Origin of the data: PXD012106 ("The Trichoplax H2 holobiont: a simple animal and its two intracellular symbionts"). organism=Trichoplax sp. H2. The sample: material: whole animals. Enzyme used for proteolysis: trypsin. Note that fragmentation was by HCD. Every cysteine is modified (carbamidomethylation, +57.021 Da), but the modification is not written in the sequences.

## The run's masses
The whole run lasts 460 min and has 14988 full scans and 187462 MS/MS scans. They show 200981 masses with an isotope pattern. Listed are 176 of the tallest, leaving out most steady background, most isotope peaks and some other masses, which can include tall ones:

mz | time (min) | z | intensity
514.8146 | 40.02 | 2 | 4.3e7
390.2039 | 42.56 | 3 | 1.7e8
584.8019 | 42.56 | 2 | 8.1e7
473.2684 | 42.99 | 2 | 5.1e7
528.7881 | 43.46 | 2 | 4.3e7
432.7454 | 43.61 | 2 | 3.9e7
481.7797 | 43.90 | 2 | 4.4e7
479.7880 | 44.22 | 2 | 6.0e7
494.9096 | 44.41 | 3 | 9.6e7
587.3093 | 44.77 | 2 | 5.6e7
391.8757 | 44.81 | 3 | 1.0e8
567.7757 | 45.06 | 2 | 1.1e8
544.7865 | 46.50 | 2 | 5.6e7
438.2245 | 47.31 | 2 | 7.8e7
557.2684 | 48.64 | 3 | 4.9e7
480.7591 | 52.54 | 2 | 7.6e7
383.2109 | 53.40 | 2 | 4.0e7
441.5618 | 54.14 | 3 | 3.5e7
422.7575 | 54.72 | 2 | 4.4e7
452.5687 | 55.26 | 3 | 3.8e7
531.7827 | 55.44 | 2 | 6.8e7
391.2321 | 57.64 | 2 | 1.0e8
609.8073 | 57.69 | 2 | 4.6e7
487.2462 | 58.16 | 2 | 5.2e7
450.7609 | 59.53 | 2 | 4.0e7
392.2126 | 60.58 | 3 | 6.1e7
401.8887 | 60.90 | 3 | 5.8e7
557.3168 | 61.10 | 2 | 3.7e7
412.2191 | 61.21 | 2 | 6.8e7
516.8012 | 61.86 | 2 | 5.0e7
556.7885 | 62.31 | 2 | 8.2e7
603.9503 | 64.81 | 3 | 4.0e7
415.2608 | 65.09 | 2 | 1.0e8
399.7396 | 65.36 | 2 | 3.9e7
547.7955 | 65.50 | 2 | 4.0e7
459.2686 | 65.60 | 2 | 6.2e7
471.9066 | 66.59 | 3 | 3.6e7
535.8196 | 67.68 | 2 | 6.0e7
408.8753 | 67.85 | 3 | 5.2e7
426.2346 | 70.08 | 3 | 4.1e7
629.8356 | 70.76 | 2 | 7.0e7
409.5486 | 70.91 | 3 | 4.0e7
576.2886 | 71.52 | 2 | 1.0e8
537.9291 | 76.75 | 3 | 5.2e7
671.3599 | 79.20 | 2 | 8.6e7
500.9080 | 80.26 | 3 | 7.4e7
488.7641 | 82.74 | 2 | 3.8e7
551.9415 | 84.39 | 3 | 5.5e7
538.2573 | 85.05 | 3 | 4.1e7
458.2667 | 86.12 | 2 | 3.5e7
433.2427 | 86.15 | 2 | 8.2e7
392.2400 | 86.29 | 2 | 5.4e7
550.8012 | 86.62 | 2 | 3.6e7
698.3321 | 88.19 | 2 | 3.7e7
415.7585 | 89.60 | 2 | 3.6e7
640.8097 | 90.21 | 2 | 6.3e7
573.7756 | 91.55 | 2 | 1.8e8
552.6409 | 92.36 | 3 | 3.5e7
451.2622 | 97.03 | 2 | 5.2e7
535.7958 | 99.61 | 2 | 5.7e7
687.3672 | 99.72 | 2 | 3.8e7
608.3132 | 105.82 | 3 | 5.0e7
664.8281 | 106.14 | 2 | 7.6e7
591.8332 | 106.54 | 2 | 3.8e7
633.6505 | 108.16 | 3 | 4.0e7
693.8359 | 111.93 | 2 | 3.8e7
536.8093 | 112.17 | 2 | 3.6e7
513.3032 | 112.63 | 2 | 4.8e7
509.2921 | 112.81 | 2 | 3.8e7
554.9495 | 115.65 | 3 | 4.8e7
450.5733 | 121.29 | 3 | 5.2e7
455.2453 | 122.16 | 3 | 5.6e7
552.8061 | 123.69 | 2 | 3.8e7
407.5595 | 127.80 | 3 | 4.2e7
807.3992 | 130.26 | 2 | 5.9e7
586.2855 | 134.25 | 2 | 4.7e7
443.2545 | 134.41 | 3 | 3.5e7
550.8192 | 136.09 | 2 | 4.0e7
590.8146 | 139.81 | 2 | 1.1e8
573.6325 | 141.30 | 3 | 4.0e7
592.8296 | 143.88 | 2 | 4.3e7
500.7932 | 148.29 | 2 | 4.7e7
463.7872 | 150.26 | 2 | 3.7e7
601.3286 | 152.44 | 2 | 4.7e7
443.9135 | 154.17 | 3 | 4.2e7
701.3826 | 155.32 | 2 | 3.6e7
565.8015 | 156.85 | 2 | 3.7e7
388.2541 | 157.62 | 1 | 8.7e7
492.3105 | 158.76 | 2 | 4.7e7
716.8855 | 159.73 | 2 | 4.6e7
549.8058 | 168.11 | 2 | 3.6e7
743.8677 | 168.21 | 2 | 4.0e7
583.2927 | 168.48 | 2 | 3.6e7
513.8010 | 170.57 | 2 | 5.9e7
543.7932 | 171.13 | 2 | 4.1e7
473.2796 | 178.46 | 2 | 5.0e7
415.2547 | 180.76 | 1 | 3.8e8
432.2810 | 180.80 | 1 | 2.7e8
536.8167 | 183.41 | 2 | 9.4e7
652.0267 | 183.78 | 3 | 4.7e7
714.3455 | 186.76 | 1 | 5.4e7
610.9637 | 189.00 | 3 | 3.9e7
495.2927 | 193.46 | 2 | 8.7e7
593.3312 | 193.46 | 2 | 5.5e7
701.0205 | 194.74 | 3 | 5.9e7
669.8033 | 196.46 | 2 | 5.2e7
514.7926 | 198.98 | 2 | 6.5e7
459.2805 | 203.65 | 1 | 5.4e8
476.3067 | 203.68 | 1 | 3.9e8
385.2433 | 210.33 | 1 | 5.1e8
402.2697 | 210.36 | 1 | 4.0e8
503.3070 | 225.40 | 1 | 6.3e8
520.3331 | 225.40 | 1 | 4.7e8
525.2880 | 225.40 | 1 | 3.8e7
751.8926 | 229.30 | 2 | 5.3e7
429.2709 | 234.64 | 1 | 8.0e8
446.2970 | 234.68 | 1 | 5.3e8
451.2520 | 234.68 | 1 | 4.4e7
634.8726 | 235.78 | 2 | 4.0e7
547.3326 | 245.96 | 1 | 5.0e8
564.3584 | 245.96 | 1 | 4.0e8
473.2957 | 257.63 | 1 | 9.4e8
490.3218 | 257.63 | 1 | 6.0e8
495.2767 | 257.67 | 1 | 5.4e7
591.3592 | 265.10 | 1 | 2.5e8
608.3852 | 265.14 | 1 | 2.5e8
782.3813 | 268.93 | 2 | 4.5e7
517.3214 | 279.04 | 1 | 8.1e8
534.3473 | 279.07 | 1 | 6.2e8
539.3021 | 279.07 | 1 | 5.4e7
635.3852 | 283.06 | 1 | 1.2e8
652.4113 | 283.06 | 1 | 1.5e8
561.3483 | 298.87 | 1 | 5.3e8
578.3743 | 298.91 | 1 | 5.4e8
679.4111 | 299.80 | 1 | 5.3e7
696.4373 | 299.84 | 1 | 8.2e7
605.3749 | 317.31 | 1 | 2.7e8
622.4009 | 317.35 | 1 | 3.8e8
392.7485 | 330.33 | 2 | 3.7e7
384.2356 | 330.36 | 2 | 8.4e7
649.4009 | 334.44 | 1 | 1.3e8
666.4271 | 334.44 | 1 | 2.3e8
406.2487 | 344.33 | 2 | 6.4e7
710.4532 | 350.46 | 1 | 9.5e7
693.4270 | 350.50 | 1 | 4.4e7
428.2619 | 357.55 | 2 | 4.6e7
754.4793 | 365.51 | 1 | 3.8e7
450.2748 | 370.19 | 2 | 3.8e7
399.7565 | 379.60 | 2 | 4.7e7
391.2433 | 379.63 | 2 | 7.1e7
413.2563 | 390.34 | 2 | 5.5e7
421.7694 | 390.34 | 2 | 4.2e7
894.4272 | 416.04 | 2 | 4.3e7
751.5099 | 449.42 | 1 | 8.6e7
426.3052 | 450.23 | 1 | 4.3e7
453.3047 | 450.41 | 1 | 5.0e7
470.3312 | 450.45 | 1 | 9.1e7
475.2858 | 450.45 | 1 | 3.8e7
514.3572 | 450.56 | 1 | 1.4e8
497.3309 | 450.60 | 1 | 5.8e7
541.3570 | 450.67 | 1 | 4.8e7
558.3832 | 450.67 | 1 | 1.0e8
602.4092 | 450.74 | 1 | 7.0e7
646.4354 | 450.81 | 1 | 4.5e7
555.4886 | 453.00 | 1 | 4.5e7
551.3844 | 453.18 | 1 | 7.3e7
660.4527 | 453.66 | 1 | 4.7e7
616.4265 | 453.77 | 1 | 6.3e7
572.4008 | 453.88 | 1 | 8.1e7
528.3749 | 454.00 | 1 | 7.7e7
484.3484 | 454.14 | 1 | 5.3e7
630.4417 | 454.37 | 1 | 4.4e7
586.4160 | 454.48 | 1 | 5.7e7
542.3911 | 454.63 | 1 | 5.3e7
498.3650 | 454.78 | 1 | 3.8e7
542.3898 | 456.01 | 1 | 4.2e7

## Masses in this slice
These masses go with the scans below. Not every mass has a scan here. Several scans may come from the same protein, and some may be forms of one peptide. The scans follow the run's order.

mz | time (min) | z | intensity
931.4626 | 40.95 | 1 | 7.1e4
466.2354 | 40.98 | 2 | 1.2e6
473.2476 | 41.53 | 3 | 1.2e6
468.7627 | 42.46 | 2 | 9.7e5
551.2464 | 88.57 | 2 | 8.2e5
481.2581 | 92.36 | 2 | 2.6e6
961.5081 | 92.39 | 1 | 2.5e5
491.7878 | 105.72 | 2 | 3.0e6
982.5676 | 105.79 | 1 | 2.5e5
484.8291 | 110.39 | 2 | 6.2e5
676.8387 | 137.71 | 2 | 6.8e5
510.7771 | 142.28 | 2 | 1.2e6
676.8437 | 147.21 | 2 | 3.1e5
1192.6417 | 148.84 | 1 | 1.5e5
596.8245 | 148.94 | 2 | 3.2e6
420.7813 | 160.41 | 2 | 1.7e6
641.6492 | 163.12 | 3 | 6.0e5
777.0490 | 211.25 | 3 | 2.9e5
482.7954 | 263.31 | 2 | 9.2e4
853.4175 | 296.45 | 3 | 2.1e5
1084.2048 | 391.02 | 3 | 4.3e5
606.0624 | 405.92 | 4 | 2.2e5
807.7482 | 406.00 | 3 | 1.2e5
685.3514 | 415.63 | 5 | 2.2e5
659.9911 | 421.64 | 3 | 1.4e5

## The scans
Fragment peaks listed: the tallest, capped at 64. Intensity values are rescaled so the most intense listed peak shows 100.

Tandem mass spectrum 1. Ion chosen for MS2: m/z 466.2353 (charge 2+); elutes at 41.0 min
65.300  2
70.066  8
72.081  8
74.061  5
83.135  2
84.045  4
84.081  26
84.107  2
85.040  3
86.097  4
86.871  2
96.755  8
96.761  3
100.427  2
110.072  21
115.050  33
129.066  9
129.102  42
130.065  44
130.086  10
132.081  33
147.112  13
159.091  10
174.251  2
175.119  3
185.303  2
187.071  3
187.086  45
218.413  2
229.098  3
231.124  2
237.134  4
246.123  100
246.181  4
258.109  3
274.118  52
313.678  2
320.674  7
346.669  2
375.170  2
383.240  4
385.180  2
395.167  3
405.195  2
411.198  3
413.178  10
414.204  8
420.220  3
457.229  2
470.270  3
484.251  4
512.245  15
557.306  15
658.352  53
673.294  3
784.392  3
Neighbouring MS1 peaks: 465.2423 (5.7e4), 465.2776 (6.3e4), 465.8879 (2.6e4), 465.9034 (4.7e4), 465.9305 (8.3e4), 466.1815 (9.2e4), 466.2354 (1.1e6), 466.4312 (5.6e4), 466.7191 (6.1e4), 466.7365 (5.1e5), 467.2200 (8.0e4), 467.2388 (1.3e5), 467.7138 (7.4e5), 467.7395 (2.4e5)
Peaks accounted for: 147.112 y1, 246.181 y2, 383.240 y3, 470.270 y4, 557.306 y5, 658.352 y6, 274.118 b2, 129.102 y1-H2O, 130.086 y1-NH3, 320.674 y6-H2O++, 414.204 y7-NH3++, 246.123 a2, 457.229 precursor-H2O++, 237.134 internal HV, 411.198 internal SSHV, 413.178 internal TSSH, 72.081 V immonium, 74.061 T immonium, 84.081 K-NH3 immonium, 110.072 H immonium, 159.091 W immonium
Peptide: SWTSSHVK, near certain, 99%

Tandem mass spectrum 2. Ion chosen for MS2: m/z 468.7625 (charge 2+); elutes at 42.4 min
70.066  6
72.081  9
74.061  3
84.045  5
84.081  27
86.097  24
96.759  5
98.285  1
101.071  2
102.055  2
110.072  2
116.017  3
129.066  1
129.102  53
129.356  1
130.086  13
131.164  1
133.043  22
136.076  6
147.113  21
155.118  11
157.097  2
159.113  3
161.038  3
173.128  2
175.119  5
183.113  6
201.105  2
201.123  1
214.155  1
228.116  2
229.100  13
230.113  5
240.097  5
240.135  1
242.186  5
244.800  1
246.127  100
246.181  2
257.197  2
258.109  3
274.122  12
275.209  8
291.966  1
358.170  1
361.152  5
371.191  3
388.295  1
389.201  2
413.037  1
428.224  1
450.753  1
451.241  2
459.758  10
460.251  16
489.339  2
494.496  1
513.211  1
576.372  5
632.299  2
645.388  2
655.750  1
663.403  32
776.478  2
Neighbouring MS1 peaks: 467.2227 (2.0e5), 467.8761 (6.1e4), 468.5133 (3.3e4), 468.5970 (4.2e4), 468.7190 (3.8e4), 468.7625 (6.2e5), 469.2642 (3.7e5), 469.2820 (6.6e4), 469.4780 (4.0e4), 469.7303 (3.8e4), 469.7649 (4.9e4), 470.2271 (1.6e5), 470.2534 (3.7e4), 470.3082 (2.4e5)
Peaks accounted for: 147.113 y1, 275.209 y2, 388.295 y3, 489.339 y4, 576.372 y5, 663.403 y6, 776.478 y7, 274.122 b2, 361.152 b3, 129.102 y1-H2O, 130.086 y1-NH3, 257.197 y2-H2O, 645.388 y6-H2O, 133.043 a1, 246.127 a2, 459.758 precursor-H2O++, 460.251 precursor-NH3++, 173.128 internal LS-CO, 183.113 internal LS-H2O, 201.123 internal LS, 242.186 internal LK, 389.201 internal LSST, 74.061 T immonium, 84.081 K-NH3 immonium, 86.097 L/I immonium
Peptide: CLSSTLKK, near certain, 99%

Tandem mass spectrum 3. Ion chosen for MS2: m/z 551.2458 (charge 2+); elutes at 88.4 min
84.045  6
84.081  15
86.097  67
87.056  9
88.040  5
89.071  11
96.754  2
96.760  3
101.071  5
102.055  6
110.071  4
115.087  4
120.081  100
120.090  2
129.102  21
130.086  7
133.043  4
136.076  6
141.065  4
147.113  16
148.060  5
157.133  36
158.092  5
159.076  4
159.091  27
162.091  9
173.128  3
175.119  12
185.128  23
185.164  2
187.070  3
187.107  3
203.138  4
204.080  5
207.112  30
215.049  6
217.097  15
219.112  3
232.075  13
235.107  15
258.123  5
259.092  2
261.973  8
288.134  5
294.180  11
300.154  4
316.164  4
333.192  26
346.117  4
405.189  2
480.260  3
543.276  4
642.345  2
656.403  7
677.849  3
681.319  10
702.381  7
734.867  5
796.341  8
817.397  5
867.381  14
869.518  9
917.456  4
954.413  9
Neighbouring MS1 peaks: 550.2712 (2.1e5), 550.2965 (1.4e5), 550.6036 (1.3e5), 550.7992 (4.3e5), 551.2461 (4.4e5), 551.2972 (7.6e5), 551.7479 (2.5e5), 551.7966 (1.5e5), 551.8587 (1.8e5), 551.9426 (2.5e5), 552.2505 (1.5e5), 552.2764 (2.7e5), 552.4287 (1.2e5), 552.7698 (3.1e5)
Peaks accounted for: 147.113 y1, 681.319 y6, 796.341 y7, 867.381 y8, 954.413 y9, 235.107 b2, 129.102 y1-H2O, 130.086 y1-NH3, 217.097 b2-H2O, 288.134 b3-H2O, 207.112 a2, 84.045 E-H2O immonium, 84.081 K-NH3 immonium, 87.056 N immonium, 88.040 D immonium, 102.055 E immonium, 120.081 F immonium
Peptide: FSADSFNGEK, near certain, 99%

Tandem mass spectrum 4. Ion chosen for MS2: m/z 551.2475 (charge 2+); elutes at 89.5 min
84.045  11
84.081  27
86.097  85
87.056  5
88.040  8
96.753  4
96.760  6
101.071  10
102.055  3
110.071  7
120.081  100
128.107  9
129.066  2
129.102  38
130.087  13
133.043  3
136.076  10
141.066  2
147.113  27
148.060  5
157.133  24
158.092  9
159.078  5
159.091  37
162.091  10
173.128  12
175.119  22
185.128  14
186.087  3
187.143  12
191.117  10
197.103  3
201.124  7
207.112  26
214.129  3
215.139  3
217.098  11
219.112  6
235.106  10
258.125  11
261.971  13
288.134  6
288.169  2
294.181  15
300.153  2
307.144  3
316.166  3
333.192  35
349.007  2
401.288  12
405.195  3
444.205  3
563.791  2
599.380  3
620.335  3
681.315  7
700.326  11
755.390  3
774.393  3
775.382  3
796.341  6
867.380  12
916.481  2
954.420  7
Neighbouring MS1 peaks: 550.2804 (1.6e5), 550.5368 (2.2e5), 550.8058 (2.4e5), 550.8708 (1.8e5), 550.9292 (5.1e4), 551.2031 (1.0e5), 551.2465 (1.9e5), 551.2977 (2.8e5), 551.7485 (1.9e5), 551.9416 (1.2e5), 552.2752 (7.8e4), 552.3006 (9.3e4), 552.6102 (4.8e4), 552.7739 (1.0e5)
The same precursor as scan 3. Recurring here: that scan's b2, y1, y6, y7, y8 and y9.
Peaks accounted for: 147.113 y1, 681.315 y6, 796.341 y7, 867.380 y8, 954.420 y9, 235.106 b2, 129.102 y1-H2O, 130.087 y1-NH3, 217.098 b2-H2O, 288.134 b3-H2O, 207.112 a2, 84.045 E-H2O immonium, 84.081 K-NH3 immonium, 87.056 N immonium, 88.040 D immonium, 102.055 E immonium, 120.081 F immonium
Peptide: FSADSFNGEK, near certain, 99%

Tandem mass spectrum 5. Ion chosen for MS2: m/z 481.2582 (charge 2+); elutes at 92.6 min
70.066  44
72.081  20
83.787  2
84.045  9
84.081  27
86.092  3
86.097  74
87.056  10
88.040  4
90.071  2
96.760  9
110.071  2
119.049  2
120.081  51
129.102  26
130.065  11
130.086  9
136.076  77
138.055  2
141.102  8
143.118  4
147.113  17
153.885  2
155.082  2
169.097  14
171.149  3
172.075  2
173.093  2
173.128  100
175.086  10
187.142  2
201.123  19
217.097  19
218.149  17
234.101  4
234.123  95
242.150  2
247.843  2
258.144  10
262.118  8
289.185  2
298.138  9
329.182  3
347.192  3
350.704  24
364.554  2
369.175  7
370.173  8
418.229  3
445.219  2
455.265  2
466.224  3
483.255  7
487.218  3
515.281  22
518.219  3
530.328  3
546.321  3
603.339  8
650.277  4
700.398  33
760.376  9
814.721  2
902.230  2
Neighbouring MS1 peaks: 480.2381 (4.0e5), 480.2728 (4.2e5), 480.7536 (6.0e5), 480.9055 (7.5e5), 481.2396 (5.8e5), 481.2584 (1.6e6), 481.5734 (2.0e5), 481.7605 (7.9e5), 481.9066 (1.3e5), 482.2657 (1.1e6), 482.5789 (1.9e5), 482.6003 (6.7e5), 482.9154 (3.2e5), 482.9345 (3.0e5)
Peaks accounted for: 147.113 y1, 218.149 y2, 546.321 y5, 603.339 y6, 700.398 y7, 350.704 y7++, 262.118 b2, 129.102 y1-H2O, 130.086 y1-NH3, 201.123 y2-NH3, 87.056 a1, 234.123 a2, 155.082 internal PG, 242.150 internal QL, 329.182 internal SQL, 370.173 internal PGSQ, 483.255 internal PGSQL, 70.066 P immonium, 84.045 Q-NH3 immonium, 84.081 K-NH3 immonium, 86.097 L/I immonium, 120.081 F immonium
Peptide: NFPGSQLAK, near certain, 99%

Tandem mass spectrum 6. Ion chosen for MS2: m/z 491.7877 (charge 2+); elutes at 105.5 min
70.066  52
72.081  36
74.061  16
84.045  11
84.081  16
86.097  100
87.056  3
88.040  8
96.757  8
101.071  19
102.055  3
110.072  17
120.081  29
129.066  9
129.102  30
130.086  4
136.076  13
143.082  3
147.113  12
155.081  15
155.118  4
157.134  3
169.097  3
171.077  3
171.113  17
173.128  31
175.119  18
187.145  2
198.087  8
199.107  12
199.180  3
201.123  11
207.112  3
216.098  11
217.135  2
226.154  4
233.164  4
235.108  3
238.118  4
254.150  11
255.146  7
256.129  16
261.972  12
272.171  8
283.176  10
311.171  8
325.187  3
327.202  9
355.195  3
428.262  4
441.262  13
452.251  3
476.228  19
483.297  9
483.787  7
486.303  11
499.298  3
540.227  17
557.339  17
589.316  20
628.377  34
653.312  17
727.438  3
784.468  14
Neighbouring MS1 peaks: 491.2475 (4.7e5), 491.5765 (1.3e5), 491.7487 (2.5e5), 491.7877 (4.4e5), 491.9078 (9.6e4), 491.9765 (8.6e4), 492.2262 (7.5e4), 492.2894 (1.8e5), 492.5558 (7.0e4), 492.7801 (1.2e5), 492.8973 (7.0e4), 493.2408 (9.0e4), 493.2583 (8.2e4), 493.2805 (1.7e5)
Peaks accounted for: 175.119 y1, 272.171 y2, 486.303 y4, 557.339 y5, 628.377 y6, 727.438 y7, 784.468 y8, 441.262 y9++, 199.107 b2, 256.129 b3, 355.195 b4, 255.146 y2-NH3, 238.118 b3-H2O, 74.061 a1, 171.113 a2, 327.202 a4, 143.082 internal AA, 155.081 internal PG, 254.150 internal PGV, 325.187 internal PGVA, 70.066 P immonium, 72.081 V immonium, 86.097 L/I immonium
Peptide: TPGVAATLPR, near certain, 99%

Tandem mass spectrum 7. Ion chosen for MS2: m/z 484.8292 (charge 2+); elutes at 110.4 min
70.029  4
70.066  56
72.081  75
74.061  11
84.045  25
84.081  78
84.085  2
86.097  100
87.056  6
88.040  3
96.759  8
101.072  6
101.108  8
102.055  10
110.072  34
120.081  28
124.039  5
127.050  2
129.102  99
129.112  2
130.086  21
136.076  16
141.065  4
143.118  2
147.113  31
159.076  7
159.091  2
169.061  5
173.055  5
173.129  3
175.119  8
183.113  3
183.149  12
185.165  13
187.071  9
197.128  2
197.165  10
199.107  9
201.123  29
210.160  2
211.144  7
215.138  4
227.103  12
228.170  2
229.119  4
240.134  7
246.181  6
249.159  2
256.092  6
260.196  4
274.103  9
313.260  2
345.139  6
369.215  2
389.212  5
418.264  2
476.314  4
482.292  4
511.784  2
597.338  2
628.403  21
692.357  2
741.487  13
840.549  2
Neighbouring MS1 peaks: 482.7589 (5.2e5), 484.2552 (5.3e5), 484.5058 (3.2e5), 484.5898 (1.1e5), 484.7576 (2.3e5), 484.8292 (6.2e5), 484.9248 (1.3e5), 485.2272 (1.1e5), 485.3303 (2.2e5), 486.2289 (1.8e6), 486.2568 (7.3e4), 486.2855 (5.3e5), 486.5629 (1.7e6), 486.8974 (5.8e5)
Peaks accounted for: 147.113 y1, 260.196 y2, 418.264 y4, 628.403 y6, 741.487 y7, 840.549 y8, 228.170 b2, 129.102 y1-H2O, 130.086 y1-NH3, 201.123 y4-NH3++, 210.160 b2-H2O, 211.144 b2-NH3, 101.108 a1, 313.260 a3, 476.314 precursor-NH3++, 141.065 internal SA-H2O, 159.076 internal SA, 369.215 internal PLSA, 70.066 P immonium, 72.081 V immonium, 84.081 K-NH3 immonium, 86.097 L/I immonium
Peptide: KVLPLSALK, near certain, 99%

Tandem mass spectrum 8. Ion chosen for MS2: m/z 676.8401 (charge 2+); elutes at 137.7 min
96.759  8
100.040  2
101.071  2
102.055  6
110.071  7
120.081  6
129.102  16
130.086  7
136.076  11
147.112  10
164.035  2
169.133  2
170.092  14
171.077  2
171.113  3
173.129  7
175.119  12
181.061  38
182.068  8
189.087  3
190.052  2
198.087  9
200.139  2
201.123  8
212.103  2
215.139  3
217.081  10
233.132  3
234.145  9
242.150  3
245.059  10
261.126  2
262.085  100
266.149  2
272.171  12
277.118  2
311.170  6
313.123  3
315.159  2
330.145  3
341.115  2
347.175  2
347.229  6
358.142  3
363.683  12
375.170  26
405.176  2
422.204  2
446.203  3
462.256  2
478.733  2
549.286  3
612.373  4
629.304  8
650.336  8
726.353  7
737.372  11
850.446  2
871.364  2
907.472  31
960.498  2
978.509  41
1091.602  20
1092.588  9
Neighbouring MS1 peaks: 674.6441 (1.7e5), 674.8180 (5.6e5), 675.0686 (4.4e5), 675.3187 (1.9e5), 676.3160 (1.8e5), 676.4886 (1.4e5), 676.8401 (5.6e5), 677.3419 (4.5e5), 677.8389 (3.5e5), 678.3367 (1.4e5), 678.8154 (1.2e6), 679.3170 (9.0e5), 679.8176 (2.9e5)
Peaks accounted for: 147.112 y1, 234.145 y2, 347.229 y3, 462.256 y4, 549.286 y5, 650.336 y6, 737.372 y7, 850.446 y8, 907.472 y9, 978.509 y10, 1091.602 y11, 262.085 b2, 375.170 b3, 446.203 b4, 129.102 y1-H2O, 130.086 y1-NH3, 960.498 y10-H2O, 198.087 b2-CH4SO, 245.059 b2-NH3, 311.170 b3-CH4SO, 358.142 b3-NH3, 347.175 a3, 171.077 internal ST-H2O, 171.113 internal GL, 173.129 internal LS-CO, 189.087 internal ST, 201.123 internal LS, 233.132 internal M[+15.9949]I-CO, 242.150 internal IAG, 261.126 internal M[+15.9949]I
Peptide: NM[+15.9949]IAGLSTSDLSK, near certain, 99%

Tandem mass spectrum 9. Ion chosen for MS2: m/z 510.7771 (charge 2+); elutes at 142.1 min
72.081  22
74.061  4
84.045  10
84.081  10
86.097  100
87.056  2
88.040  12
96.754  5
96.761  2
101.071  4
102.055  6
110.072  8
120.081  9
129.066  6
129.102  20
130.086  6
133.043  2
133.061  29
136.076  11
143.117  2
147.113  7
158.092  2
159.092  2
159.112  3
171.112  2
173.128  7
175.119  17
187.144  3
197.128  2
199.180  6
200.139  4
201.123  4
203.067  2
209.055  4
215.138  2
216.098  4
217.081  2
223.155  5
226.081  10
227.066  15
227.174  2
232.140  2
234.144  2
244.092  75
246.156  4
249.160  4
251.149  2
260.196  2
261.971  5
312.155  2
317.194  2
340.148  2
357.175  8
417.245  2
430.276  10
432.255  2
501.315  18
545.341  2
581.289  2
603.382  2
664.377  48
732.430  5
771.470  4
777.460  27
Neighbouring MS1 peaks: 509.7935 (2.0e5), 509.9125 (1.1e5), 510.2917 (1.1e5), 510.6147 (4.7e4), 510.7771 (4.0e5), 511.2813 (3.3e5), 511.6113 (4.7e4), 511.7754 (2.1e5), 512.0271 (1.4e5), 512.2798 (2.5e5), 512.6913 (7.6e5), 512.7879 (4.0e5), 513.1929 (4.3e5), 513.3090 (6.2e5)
Peaks accounted for: 175.119 y1, 246.156 y2, 317.194 y3, 430.276 y4, 501.315 y5, 664.377 y6, 777.460 y7, 244.092 b2, 357.175 b3, 158.092 y1-NH3, 226.081 b2-H2O, 227.066 b2-NH3, 340.148 b3-NH3, 88.040 a1, 216.098 a2, 84.045 Q-NH3 immonium, 86.097 L/I immonium, 101.071 Q immonium, 136.076 Y immonium
Peptide: DQIYALAAR, near certain, 99%

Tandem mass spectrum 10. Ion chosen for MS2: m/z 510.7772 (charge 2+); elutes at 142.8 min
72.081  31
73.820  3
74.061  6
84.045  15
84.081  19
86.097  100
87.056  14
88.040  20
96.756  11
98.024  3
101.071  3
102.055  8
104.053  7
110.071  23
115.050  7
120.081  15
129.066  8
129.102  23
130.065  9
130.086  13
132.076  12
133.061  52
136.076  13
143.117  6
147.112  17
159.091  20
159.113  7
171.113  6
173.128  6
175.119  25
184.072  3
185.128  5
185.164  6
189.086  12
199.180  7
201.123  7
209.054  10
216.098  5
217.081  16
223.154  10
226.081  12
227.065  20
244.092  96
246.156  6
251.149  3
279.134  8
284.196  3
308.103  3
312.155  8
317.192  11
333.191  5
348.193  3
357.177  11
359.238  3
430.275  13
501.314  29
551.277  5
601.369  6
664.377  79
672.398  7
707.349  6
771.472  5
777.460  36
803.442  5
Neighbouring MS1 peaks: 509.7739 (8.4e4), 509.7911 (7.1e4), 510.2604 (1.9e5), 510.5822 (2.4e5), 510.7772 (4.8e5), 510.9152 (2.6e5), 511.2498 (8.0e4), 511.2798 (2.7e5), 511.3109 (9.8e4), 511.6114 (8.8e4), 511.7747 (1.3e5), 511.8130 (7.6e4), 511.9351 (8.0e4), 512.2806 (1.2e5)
The same precursor as scan 9. Recurring here: that scan's b3, y1, y2, y3, y4, y5, y6 and y7.
Peaks accounted for: 175.119 y1, 246.156 y2, 317.192 y3, 430.275 y4, 501.314 y5, 664.377 y6, 777.460 y7, 244.092 b2, 357.177 b3, 226.081 b2-H2O, 227.065 b2-NH3, 88.040 a1, 216.098 a2, 185.128 internal AL, 348.193 internal IYA, 84.045 Q-NH3 immonium, 86.097 L/I immonium, 101.071 Q immonium, 136.076 Y immonium
Peptide: DQIYALAAR, near certain, 99%

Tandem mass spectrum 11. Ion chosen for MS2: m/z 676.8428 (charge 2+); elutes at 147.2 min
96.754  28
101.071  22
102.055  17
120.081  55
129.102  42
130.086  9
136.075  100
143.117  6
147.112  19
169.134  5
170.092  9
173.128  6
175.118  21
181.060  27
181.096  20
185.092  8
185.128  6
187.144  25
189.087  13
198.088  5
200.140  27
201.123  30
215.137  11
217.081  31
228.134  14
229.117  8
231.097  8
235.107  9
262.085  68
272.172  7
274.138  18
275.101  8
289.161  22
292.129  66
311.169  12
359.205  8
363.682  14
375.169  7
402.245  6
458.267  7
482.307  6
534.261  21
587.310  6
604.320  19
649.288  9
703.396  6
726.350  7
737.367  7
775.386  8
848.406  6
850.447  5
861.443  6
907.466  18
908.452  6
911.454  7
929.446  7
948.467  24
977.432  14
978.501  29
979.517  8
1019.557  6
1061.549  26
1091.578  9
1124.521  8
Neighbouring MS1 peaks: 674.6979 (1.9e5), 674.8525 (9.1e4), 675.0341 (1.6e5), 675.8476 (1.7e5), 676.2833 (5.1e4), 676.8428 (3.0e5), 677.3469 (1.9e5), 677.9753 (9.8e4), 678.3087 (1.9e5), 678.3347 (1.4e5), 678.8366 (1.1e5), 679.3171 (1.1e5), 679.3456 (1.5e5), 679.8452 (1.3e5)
Same precursor as scan 8, but 10 min later. Recurring here: that scan's b2, b3, y1, y7, y8, y9, y10 and y11.
Peaks accounted for: 147.112 y1, 737.367 y7, 850.447 y8, 907.466 y9, 978.501 y10, 1091.578 y11, 262.085 b2, 375.169 b3, 129.102 y1-H2O, 130.086 y1-NH3, 198.088 b2-CH4SO, 311.169 b3-CH4SO
Peptide: NM[+15.9949]IAGLSTSDLSK, near certain, 99%

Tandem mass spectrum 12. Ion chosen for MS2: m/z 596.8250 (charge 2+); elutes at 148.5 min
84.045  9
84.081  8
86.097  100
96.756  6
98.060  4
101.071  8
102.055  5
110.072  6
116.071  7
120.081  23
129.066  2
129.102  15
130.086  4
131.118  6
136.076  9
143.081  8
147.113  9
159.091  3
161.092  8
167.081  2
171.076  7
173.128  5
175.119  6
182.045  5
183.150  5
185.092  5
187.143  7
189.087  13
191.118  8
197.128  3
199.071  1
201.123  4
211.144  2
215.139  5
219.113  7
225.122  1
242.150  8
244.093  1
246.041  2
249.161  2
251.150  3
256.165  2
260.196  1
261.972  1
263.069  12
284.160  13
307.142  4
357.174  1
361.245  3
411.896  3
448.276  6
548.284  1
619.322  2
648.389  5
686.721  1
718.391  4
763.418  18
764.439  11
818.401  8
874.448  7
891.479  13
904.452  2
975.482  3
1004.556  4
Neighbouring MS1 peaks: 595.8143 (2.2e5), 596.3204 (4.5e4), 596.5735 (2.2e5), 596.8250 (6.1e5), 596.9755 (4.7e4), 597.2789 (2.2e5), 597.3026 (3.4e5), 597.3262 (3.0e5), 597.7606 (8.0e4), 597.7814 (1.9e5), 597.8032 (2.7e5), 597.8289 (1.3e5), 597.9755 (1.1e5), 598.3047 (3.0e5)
Peaks accounted for: 147.113 y1, 260.196 y2, 361.245 y3, 448.276 y4, 648.389 y6, 763.418 y7, 891.479 y8, 1004.556 y9, 189.087 b2, 129.102 y1-H2O, 130.086 y1-NH3, 874.448 y8-NH3, 171.076 b2-H2O, 284.160 b3-H2O, 161.092 a2, 173.128 internal SL-CO, 187.143 internal TI-CO, 197.128 internal TI-H2O, 201.123 internal SL, 215.139 internal TI, 242.150 internal IQ, 244.093 internal QD, 357.174 internal IQD, 84.045 Q-NH3 immonium, 84.081 K-NH3 immonium, 86.097 L/I immonium, 101.071 Q immonium
Peptide: STIQDSLSTLK, near certain, 99%
Probable co-eluting peptide: FAAGEVAGALCK, 2+, precursor 597.30. Ions: 219.113 b2, 307.142 y2, 548.284 y5, 619.322 y6, 718.391 y7, 904.452 y9

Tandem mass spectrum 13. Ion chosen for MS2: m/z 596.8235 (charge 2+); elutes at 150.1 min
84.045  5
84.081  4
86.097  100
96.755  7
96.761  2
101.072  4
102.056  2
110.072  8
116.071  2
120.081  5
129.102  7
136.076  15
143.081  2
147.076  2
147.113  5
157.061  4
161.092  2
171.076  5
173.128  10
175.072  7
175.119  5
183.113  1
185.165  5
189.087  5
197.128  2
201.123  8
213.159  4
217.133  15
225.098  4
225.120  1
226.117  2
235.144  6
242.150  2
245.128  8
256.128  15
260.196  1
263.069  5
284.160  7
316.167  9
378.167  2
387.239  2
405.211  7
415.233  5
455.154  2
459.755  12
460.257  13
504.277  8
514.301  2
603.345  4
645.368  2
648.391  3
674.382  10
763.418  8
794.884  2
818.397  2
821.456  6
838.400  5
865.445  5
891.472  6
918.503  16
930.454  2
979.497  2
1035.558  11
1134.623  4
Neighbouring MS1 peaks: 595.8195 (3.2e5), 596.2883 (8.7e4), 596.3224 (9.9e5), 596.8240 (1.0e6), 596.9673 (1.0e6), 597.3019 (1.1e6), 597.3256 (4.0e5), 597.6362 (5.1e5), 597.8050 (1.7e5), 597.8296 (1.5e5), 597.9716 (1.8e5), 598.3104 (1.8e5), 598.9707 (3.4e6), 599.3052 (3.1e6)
Same precursor as scan 12, but 2 min later. Shared peaks include scan 12's b2, y1, y2, y6, y7 and y8.
Peaks accounted for: 147.113 y1, 260.196 y2, 648.391 y6, 763.418 y7, 891.472 y8, 189.087 b2, 129.102 y1-H2O, 171.076 b2-H2O, 284.160 b3-H2O, 161.092 a2, 84.045 Q-NH3 immonium, 84.081 K-NH3 immonium, 86.097 L/I immonium, 101.072 Q immonium
Peptide: STIQDSLSTLK, very likely, 95%
Probable co-eluting peptide: SSVPFAVVGSNK, 2+, precursor 596.32. Ions: 175.072 b2, 405.211 y4, 504.277 y5, 603.345 y6, 674.382 y7, 918.503 y9

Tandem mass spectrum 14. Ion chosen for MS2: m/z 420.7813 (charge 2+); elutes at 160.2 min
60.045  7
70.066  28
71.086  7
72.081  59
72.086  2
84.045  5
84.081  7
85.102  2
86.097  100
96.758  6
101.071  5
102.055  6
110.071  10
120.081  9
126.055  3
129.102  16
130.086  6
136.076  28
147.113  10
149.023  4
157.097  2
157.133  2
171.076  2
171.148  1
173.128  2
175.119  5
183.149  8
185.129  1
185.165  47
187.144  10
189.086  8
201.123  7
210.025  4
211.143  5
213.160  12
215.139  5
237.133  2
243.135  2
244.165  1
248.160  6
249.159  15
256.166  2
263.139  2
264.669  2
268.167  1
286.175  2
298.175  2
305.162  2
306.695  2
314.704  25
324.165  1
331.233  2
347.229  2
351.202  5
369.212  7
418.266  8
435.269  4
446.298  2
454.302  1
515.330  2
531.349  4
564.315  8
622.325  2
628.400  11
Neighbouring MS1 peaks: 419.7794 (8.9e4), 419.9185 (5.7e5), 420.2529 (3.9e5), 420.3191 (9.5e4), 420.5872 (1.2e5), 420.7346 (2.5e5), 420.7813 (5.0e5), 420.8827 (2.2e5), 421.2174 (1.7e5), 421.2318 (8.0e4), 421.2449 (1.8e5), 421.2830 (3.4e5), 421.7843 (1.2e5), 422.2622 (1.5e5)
Relative to scan 7, this peptide measures about 128.10 Da lighter. The peaks in common include scan 7's y1, y4 and y6.
Peaks accounted for: 147.113 y1, 331.233 y3, 418.266 y4, 531.349 y5, 628.400 y6, 314.704 y6++, 213.160 b2, 129.102 y1-H2O, 130.086 y1-NH3, 201.123 y4-NH3++, 185.165 a2, 157.133 internal AL-CO, 183.149 internal LP-CO, 185.129 internal AL, 211.143 internal LP, 298.175 internal PLS, 369.212 internal PLSA, 60.045 S immonium, 70.066 P immonium, 72.081 V immonium, 84.081 K-NH3 immonium, 86.097 L/I immonium
Peptide: VLPLSALK, near certain, 98%

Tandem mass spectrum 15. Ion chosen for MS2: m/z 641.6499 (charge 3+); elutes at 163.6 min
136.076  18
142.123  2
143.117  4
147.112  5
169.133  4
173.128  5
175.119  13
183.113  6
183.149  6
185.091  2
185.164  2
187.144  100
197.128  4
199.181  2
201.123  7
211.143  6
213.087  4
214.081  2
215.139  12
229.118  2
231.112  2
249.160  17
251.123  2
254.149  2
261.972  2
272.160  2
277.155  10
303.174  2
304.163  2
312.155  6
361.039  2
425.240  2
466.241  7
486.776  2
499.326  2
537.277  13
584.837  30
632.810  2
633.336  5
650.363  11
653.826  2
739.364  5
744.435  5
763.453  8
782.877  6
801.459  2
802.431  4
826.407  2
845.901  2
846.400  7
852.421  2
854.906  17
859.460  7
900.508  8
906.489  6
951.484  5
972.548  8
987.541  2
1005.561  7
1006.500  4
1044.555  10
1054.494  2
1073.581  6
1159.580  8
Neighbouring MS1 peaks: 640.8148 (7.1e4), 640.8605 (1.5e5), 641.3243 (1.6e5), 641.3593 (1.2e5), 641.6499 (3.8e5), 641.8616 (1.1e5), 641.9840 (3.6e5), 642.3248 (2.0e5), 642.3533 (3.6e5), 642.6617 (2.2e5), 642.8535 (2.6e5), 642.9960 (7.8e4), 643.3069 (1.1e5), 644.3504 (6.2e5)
Peaks accounted for: 175.119 y1, 303.174 y2, 466.241 y3, 537.277 y4, 650.363 y5, 763.453 y6, 900.508 y7, 987.541 y8, 1044.555 y9, 1159.580 y10, 653.826 y11++, 739.364 y13++, 782.877 y14++, 826.407 y15++, 854.906 y16++, 215.139 b2, 272.160 b3, 633.336 y5-NH3, 845.901 y16-H2O++, 846.400 y16-NH3++, 197.128 b2-H2O, 254.149 b3-H2O, 187.144 a2, 136.076 Y immonium
Peptide: TIGSSGNFDGSHILAYQR, near certain, 99%

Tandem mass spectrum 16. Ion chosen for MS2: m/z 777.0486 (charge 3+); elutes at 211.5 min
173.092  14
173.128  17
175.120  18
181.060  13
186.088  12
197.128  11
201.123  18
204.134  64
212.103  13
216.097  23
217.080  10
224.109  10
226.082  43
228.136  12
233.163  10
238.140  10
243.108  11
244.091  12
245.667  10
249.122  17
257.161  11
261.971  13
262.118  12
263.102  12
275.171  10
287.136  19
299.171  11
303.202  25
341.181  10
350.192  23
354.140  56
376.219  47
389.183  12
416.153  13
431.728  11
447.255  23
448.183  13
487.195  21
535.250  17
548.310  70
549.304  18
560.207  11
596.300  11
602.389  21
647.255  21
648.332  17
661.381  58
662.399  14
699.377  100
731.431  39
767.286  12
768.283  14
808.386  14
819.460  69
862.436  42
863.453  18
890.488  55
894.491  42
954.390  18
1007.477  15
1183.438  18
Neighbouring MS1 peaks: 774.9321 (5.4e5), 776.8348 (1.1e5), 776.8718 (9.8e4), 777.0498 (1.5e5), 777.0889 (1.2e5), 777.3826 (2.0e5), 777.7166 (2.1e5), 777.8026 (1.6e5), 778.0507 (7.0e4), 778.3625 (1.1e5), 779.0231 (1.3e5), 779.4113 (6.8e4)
Peaks accounted for: 275.171 y2, 376.219 y3, 447.255 y4, 548.310 y5, 661.381 y6, 819.460 y8, 890.488 y9, 249.122 b2, 535.250 b5, 648.332 b6, 257.161 y2-H2O, 389.183 b4-H2O, 287.136 internal SAQ, 299.171 internal QIG, 448.183 internal GQFD
Peptide: FTSAQIGQFDESQASAITATQK, very likely, 90%

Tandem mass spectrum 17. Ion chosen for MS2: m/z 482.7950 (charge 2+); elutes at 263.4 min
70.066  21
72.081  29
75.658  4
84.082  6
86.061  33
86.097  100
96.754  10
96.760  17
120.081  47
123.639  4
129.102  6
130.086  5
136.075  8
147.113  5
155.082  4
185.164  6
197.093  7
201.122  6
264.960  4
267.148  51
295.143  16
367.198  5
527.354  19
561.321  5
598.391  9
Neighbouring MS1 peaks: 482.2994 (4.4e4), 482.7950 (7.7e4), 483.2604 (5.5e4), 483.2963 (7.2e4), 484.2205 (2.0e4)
Peaks accounted for: no ion series assigned
Peptide: unassigned

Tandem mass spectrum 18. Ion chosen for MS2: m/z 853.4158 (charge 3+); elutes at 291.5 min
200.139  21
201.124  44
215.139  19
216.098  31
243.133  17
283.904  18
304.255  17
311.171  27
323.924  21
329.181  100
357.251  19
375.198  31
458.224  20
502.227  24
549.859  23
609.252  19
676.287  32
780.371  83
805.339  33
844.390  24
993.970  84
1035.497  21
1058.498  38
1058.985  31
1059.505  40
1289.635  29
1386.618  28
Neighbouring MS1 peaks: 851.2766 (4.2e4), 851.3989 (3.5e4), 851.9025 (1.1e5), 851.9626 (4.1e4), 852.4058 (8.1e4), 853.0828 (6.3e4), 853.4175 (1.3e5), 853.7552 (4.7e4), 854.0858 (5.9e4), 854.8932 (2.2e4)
Peaks accounted for: no ion series assigned
Peptide: none found

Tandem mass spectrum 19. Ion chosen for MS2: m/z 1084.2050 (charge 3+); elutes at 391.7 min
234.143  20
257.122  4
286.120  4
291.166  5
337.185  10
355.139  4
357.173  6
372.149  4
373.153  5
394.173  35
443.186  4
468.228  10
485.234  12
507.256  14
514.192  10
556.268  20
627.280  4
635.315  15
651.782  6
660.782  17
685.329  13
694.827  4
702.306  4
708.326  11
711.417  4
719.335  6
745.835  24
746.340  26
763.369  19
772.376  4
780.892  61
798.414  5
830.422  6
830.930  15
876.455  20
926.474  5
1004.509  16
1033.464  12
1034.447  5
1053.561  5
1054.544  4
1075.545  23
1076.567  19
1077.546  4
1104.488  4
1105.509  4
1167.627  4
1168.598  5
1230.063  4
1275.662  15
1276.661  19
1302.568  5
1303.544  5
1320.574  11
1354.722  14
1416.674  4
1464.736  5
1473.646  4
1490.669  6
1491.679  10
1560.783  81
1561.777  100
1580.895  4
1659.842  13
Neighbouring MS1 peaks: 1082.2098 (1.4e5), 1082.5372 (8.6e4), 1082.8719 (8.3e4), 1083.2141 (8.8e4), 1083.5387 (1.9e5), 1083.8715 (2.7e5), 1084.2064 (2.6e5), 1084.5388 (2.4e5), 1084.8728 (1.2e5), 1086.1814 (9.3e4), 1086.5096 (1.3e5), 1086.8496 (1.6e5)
Peaks accounted for: 234.143 y2, 394.173 y3, 507.256 y4, 635.315 y5, 763.369 y6, 876.455 y7, 1004.509 y8, 1075.545 y9, 1275.662 y11, 1560.783 y14, 780.892 y14++, 1659.842 y15, 830.422 y15++, 357.173 b3, 485.234 b4, 556.268 b5, 719.335 b6, 1033.464 b9, 1104.488 b10, 1320.574 b12, 1490.669 b14, 746.340 y6-NH3, 772.376 y14-NH3++, 702.306 b6-NH3, 1302.568 b12-H2O, 1303.544 b12-NH3, 1473.646 b14-NH3, 257.122 internal QQ, 286.120 internal PGM, 372.149 internal DQQ, 373.153 internal PGMS, 443.186 internal DQQA, 830.930 y15++ isotope, 1276.661 y11 isotope, 1491.679 b14 isotope, 1561.777 y14 isotope
Peptide: IDQQAYENAADTIGVVPGMSLAQLQQLCSK as its M+2 isotope, near certain, 99%

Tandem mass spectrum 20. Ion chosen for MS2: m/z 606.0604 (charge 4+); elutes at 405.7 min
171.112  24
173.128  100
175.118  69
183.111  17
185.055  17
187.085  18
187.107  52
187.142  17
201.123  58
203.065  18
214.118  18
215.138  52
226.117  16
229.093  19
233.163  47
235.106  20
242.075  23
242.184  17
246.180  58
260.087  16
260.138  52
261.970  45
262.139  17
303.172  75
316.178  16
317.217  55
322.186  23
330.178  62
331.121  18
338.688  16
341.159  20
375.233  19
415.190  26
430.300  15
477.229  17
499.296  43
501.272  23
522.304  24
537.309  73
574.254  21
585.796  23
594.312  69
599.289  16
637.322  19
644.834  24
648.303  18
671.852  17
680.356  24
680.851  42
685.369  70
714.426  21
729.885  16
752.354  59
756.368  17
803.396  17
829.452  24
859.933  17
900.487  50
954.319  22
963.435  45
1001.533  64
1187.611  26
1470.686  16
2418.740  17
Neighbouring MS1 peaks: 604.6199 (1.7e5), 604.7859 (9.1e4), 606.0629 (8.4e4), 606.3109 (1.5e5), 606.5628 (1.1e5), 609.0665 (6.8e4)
Peaks accounted for: 246.180 y2, 317.217 y3, 430.300 y4, 714.426 y6, 829.452 y7, 900.487 y8, 1001.533 y9, 501.272 y9++, 1187.611 y10, 594.312 y10++, 644.834 y11++, 680.356 y12++, 729.885 y13++, 242.184 b2, 963.435 b9, 585.796 y10-NH3++, 752.354 b14-H2O++, 242.075 internal GSD-H2O, 260.087 internal GSD, 331.121 internal AGSD
Peptide: IKNNYAGSDVATWTADHFLAVK, near certain, 99%

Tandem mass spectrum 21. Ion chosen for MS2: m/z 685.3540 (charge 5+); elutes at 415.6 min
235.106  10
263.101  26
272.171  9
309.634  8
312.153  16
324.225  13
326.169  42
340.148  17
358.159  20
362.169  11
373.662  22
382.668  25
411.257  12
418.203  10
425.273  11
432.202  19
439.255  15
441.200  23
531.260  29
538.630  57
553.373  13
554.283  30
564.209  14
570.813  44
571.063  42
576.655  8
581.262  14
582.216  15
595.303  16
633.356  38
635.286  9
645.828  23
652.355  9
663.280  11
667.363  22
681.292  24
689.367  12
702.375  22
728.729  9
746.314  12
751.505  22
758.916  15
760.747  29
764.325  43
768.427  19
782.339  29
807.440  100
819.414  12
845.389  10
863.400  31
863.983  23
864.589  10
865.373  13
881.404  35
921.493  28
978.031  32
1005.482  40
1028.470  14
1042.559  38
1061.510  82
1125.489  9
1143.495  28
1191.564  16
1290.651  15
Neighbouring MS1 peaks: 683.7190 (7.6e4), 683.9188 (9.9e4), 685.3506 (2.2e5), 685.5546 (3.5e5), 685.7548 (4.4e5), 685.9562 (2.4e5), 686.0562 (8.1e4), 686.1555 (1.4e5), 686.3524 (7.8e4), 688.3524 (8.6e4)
Peaks accounted for: 418.203 y3, 581.262 y4, 1061.510 y8, 531.260 y8++, 595.303 y9++, 1290.651 y10, 645.828 y10++, 702.375 y11++, 758.916 y12++, 807.440 y13++, 538.630 y13+++, 863.983 y14++, 921.493 y15++, 978.031 y16++, 652.355 y16+++, 1042.559 y17++, 760.747 y19+++, 582.216 b5, 681.292 b6, 782.339 b7, 881.404 b8, 441.200 b8++, 1028.470 b9, 1143.495 b10, 564.209 b5-H2O, 663.280 b6-H2O, 764.325 b7-H2O, 382.668 b7-H2O++, 863.400 b8-H2O, 432.202 b8-H2O++, 1125.489 b10-H2O, 235.106 internal FD-CO, 263.101 internal FD, 312.153 internal DPV, 324.225 internal LPL, 326.169 internal PVE, 340.148 internal ELD-H2O, 358.159 internal ELD, 362.169 internal VFD, 425.273 internal PLLT, 439.255 internal PVEL, 554.283 internal PVELD, 667.363 internal PVELDL
Peptide: ESNHNVTVFDPVELDLPLLTKPVFHYQDR, near certain, 99%

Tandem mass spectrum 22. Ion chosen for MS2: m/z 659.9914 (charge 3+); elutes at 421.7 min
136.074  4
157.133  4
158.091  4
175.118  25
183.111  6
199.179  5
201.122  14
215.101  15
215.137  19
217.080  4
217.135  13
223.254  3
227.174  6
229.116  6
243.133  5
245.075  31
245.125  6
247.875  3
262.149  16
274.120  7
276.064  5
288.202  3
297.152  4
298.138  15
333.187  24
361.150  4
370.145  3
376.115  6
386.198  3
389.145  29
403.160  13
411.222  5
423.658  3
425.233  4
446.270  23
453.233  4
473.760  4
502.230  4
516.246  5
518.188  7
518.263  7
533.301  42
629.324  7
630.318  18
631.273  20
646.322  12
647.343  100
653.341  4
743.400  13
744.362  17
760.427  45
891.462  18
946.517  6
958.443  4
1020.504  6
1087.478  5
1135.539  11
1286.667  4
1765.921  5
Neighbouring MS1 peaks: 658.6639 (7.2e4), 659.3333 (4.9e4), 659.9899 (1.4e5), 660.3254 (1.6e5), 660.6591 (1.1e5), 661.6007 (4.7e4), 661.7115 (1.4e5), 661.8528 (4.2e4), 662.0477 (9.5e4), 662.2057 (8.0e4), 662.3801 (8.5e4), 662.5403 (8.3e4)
Peaks accounted for: 175.118 y1, 262.149 y2, 333.187 y3, 446.270 y4, 533.301 y5, 647.343 y6, 760.427 y7, 891.462 y8, 1020.504 y9, 1135.539 y10, 229.116 b2, 389.145 b3, 502.230 b4, 631.273 b5, 744.362 b6, 958.443 b8, 1087.478 b9, 158.091 y1-NH3, 245.125 y2-NH3, 629.324 y6-H2O, 630.318 y6-NH3, 743.400 y7-NH3, 201.122 a2, 361.150 a3, 215.101 internal VD, 215.137 internal IE-CO, 217.080 internal DE-CO, 243.133 internal IE, 245.075 internal DE, 274.120 internal CI, 276.064 internal DC, 376.115 internal DEM, 403.160 internal CIE, 516.246 internal CIEI, 518.188 internal DCIE
Peptide: LDCIEIVDEMLNSLASR, near certain, 99%

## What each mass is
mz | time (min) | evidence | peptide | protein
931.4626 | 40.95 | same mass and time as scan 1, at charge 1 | SWTSSHVK | Otoancorin (B3RMR4)
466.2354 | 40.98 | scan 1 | SWTSSHVK | Otoancorin (B3RMR4)
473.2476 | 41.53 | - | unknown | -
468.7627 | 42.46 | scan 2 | CLSSTLKK | Otoancorin (B3RMR4)
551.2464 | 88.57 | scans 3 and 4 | FSADSFNGEK | Otoancorin (B3RMR4)
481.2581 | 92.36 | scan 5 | NFPGSQLAK | Otoancorin (B3RMR4)
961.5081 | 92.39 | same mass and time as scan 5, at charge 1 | NFPGSQLAK | Otoancorin (B3RMR4)
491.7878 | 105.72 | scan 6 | TPGVAATLPR | Otoancorin (B3RMR4)
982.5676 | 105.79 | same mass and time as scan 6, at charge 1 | TPGVAATLPR | Otoancorin (B3RMR4)
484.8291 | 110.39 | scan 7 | KVLPLSALK | Otoancorin (B3RMR4)
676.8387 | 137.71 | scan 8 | NM[+15.9949]IAGLSTSDLSK | Otoancorin (B3RMR4)
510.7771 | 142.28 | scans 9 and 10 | DQIYALAAR | Otoancorin (B3RMR4)
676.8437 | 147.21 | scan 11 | NM[+15.9949]IAGLSTSDLSK | Otoancorin (B3RMR4)
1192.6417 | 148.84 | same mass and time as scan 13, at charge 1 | STIQDSLSTLK | Otoancorin (B3RMR4)
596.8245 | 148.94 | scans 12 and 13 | STIQDSLSTLK | Otoancorin (B3RMR4)
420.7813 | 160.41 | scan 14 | VLPLSALK | Otoancorin (B3RMR4)
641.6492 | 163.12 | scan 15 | TIGSSGNFDGSHILAYQR | Otoancorin (B3RMR4)
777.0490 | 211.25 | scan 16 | FTSAQIGQFDESQASAITATQK | Otoancorin (B3RMR4)
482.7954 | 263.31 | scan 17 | unknown | -
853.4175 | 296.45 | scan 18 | unknown | -
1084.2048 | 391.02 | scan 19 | IDQQAYENAADTIGVVPGMSLAQLQQLCSK as its M+2 isotope | Otoancorin (B3RMR4)
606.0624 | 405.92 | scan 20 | IKNNYAGSDVATWTADHFLAVK | Otoancorin (B3RMR4)
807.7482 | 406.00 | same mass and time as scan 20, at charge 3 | IKNNYAGSDVATWTADHFLAVK | Otoancorin (B3RMR4)
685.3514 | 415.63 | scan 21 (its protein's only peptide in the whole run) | ESNHNVTVFDPVELDLPLLTKPVFHYQDR | NADPH-dependent FMN reductase-like domain-containing protein (B3S9X1) (rests on one peptide)
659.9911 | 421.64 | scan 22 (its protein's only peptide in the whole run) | LDCIEIVDEMLNSLASR | Conserved oligomeric Golgi complex subunit 5 (B3RUU8) (rests on one peptide)

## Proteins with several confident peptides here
- Scans 1, 2, 3, 4, 5, 6, 7, 8, 9, 10, 11, 12, 13, 14, 15, 16, 19 and 20: 14 peptides of Otoancorin (TRIADDRAFT_63601, B3RMR4, Trichoplax adhaerens). These scans cover residues 23-32, 65-73, 149-156, 176-186, 374-391, 448-455, 508-517, 590-598, 660-724 and 784-814 of its 879 residues.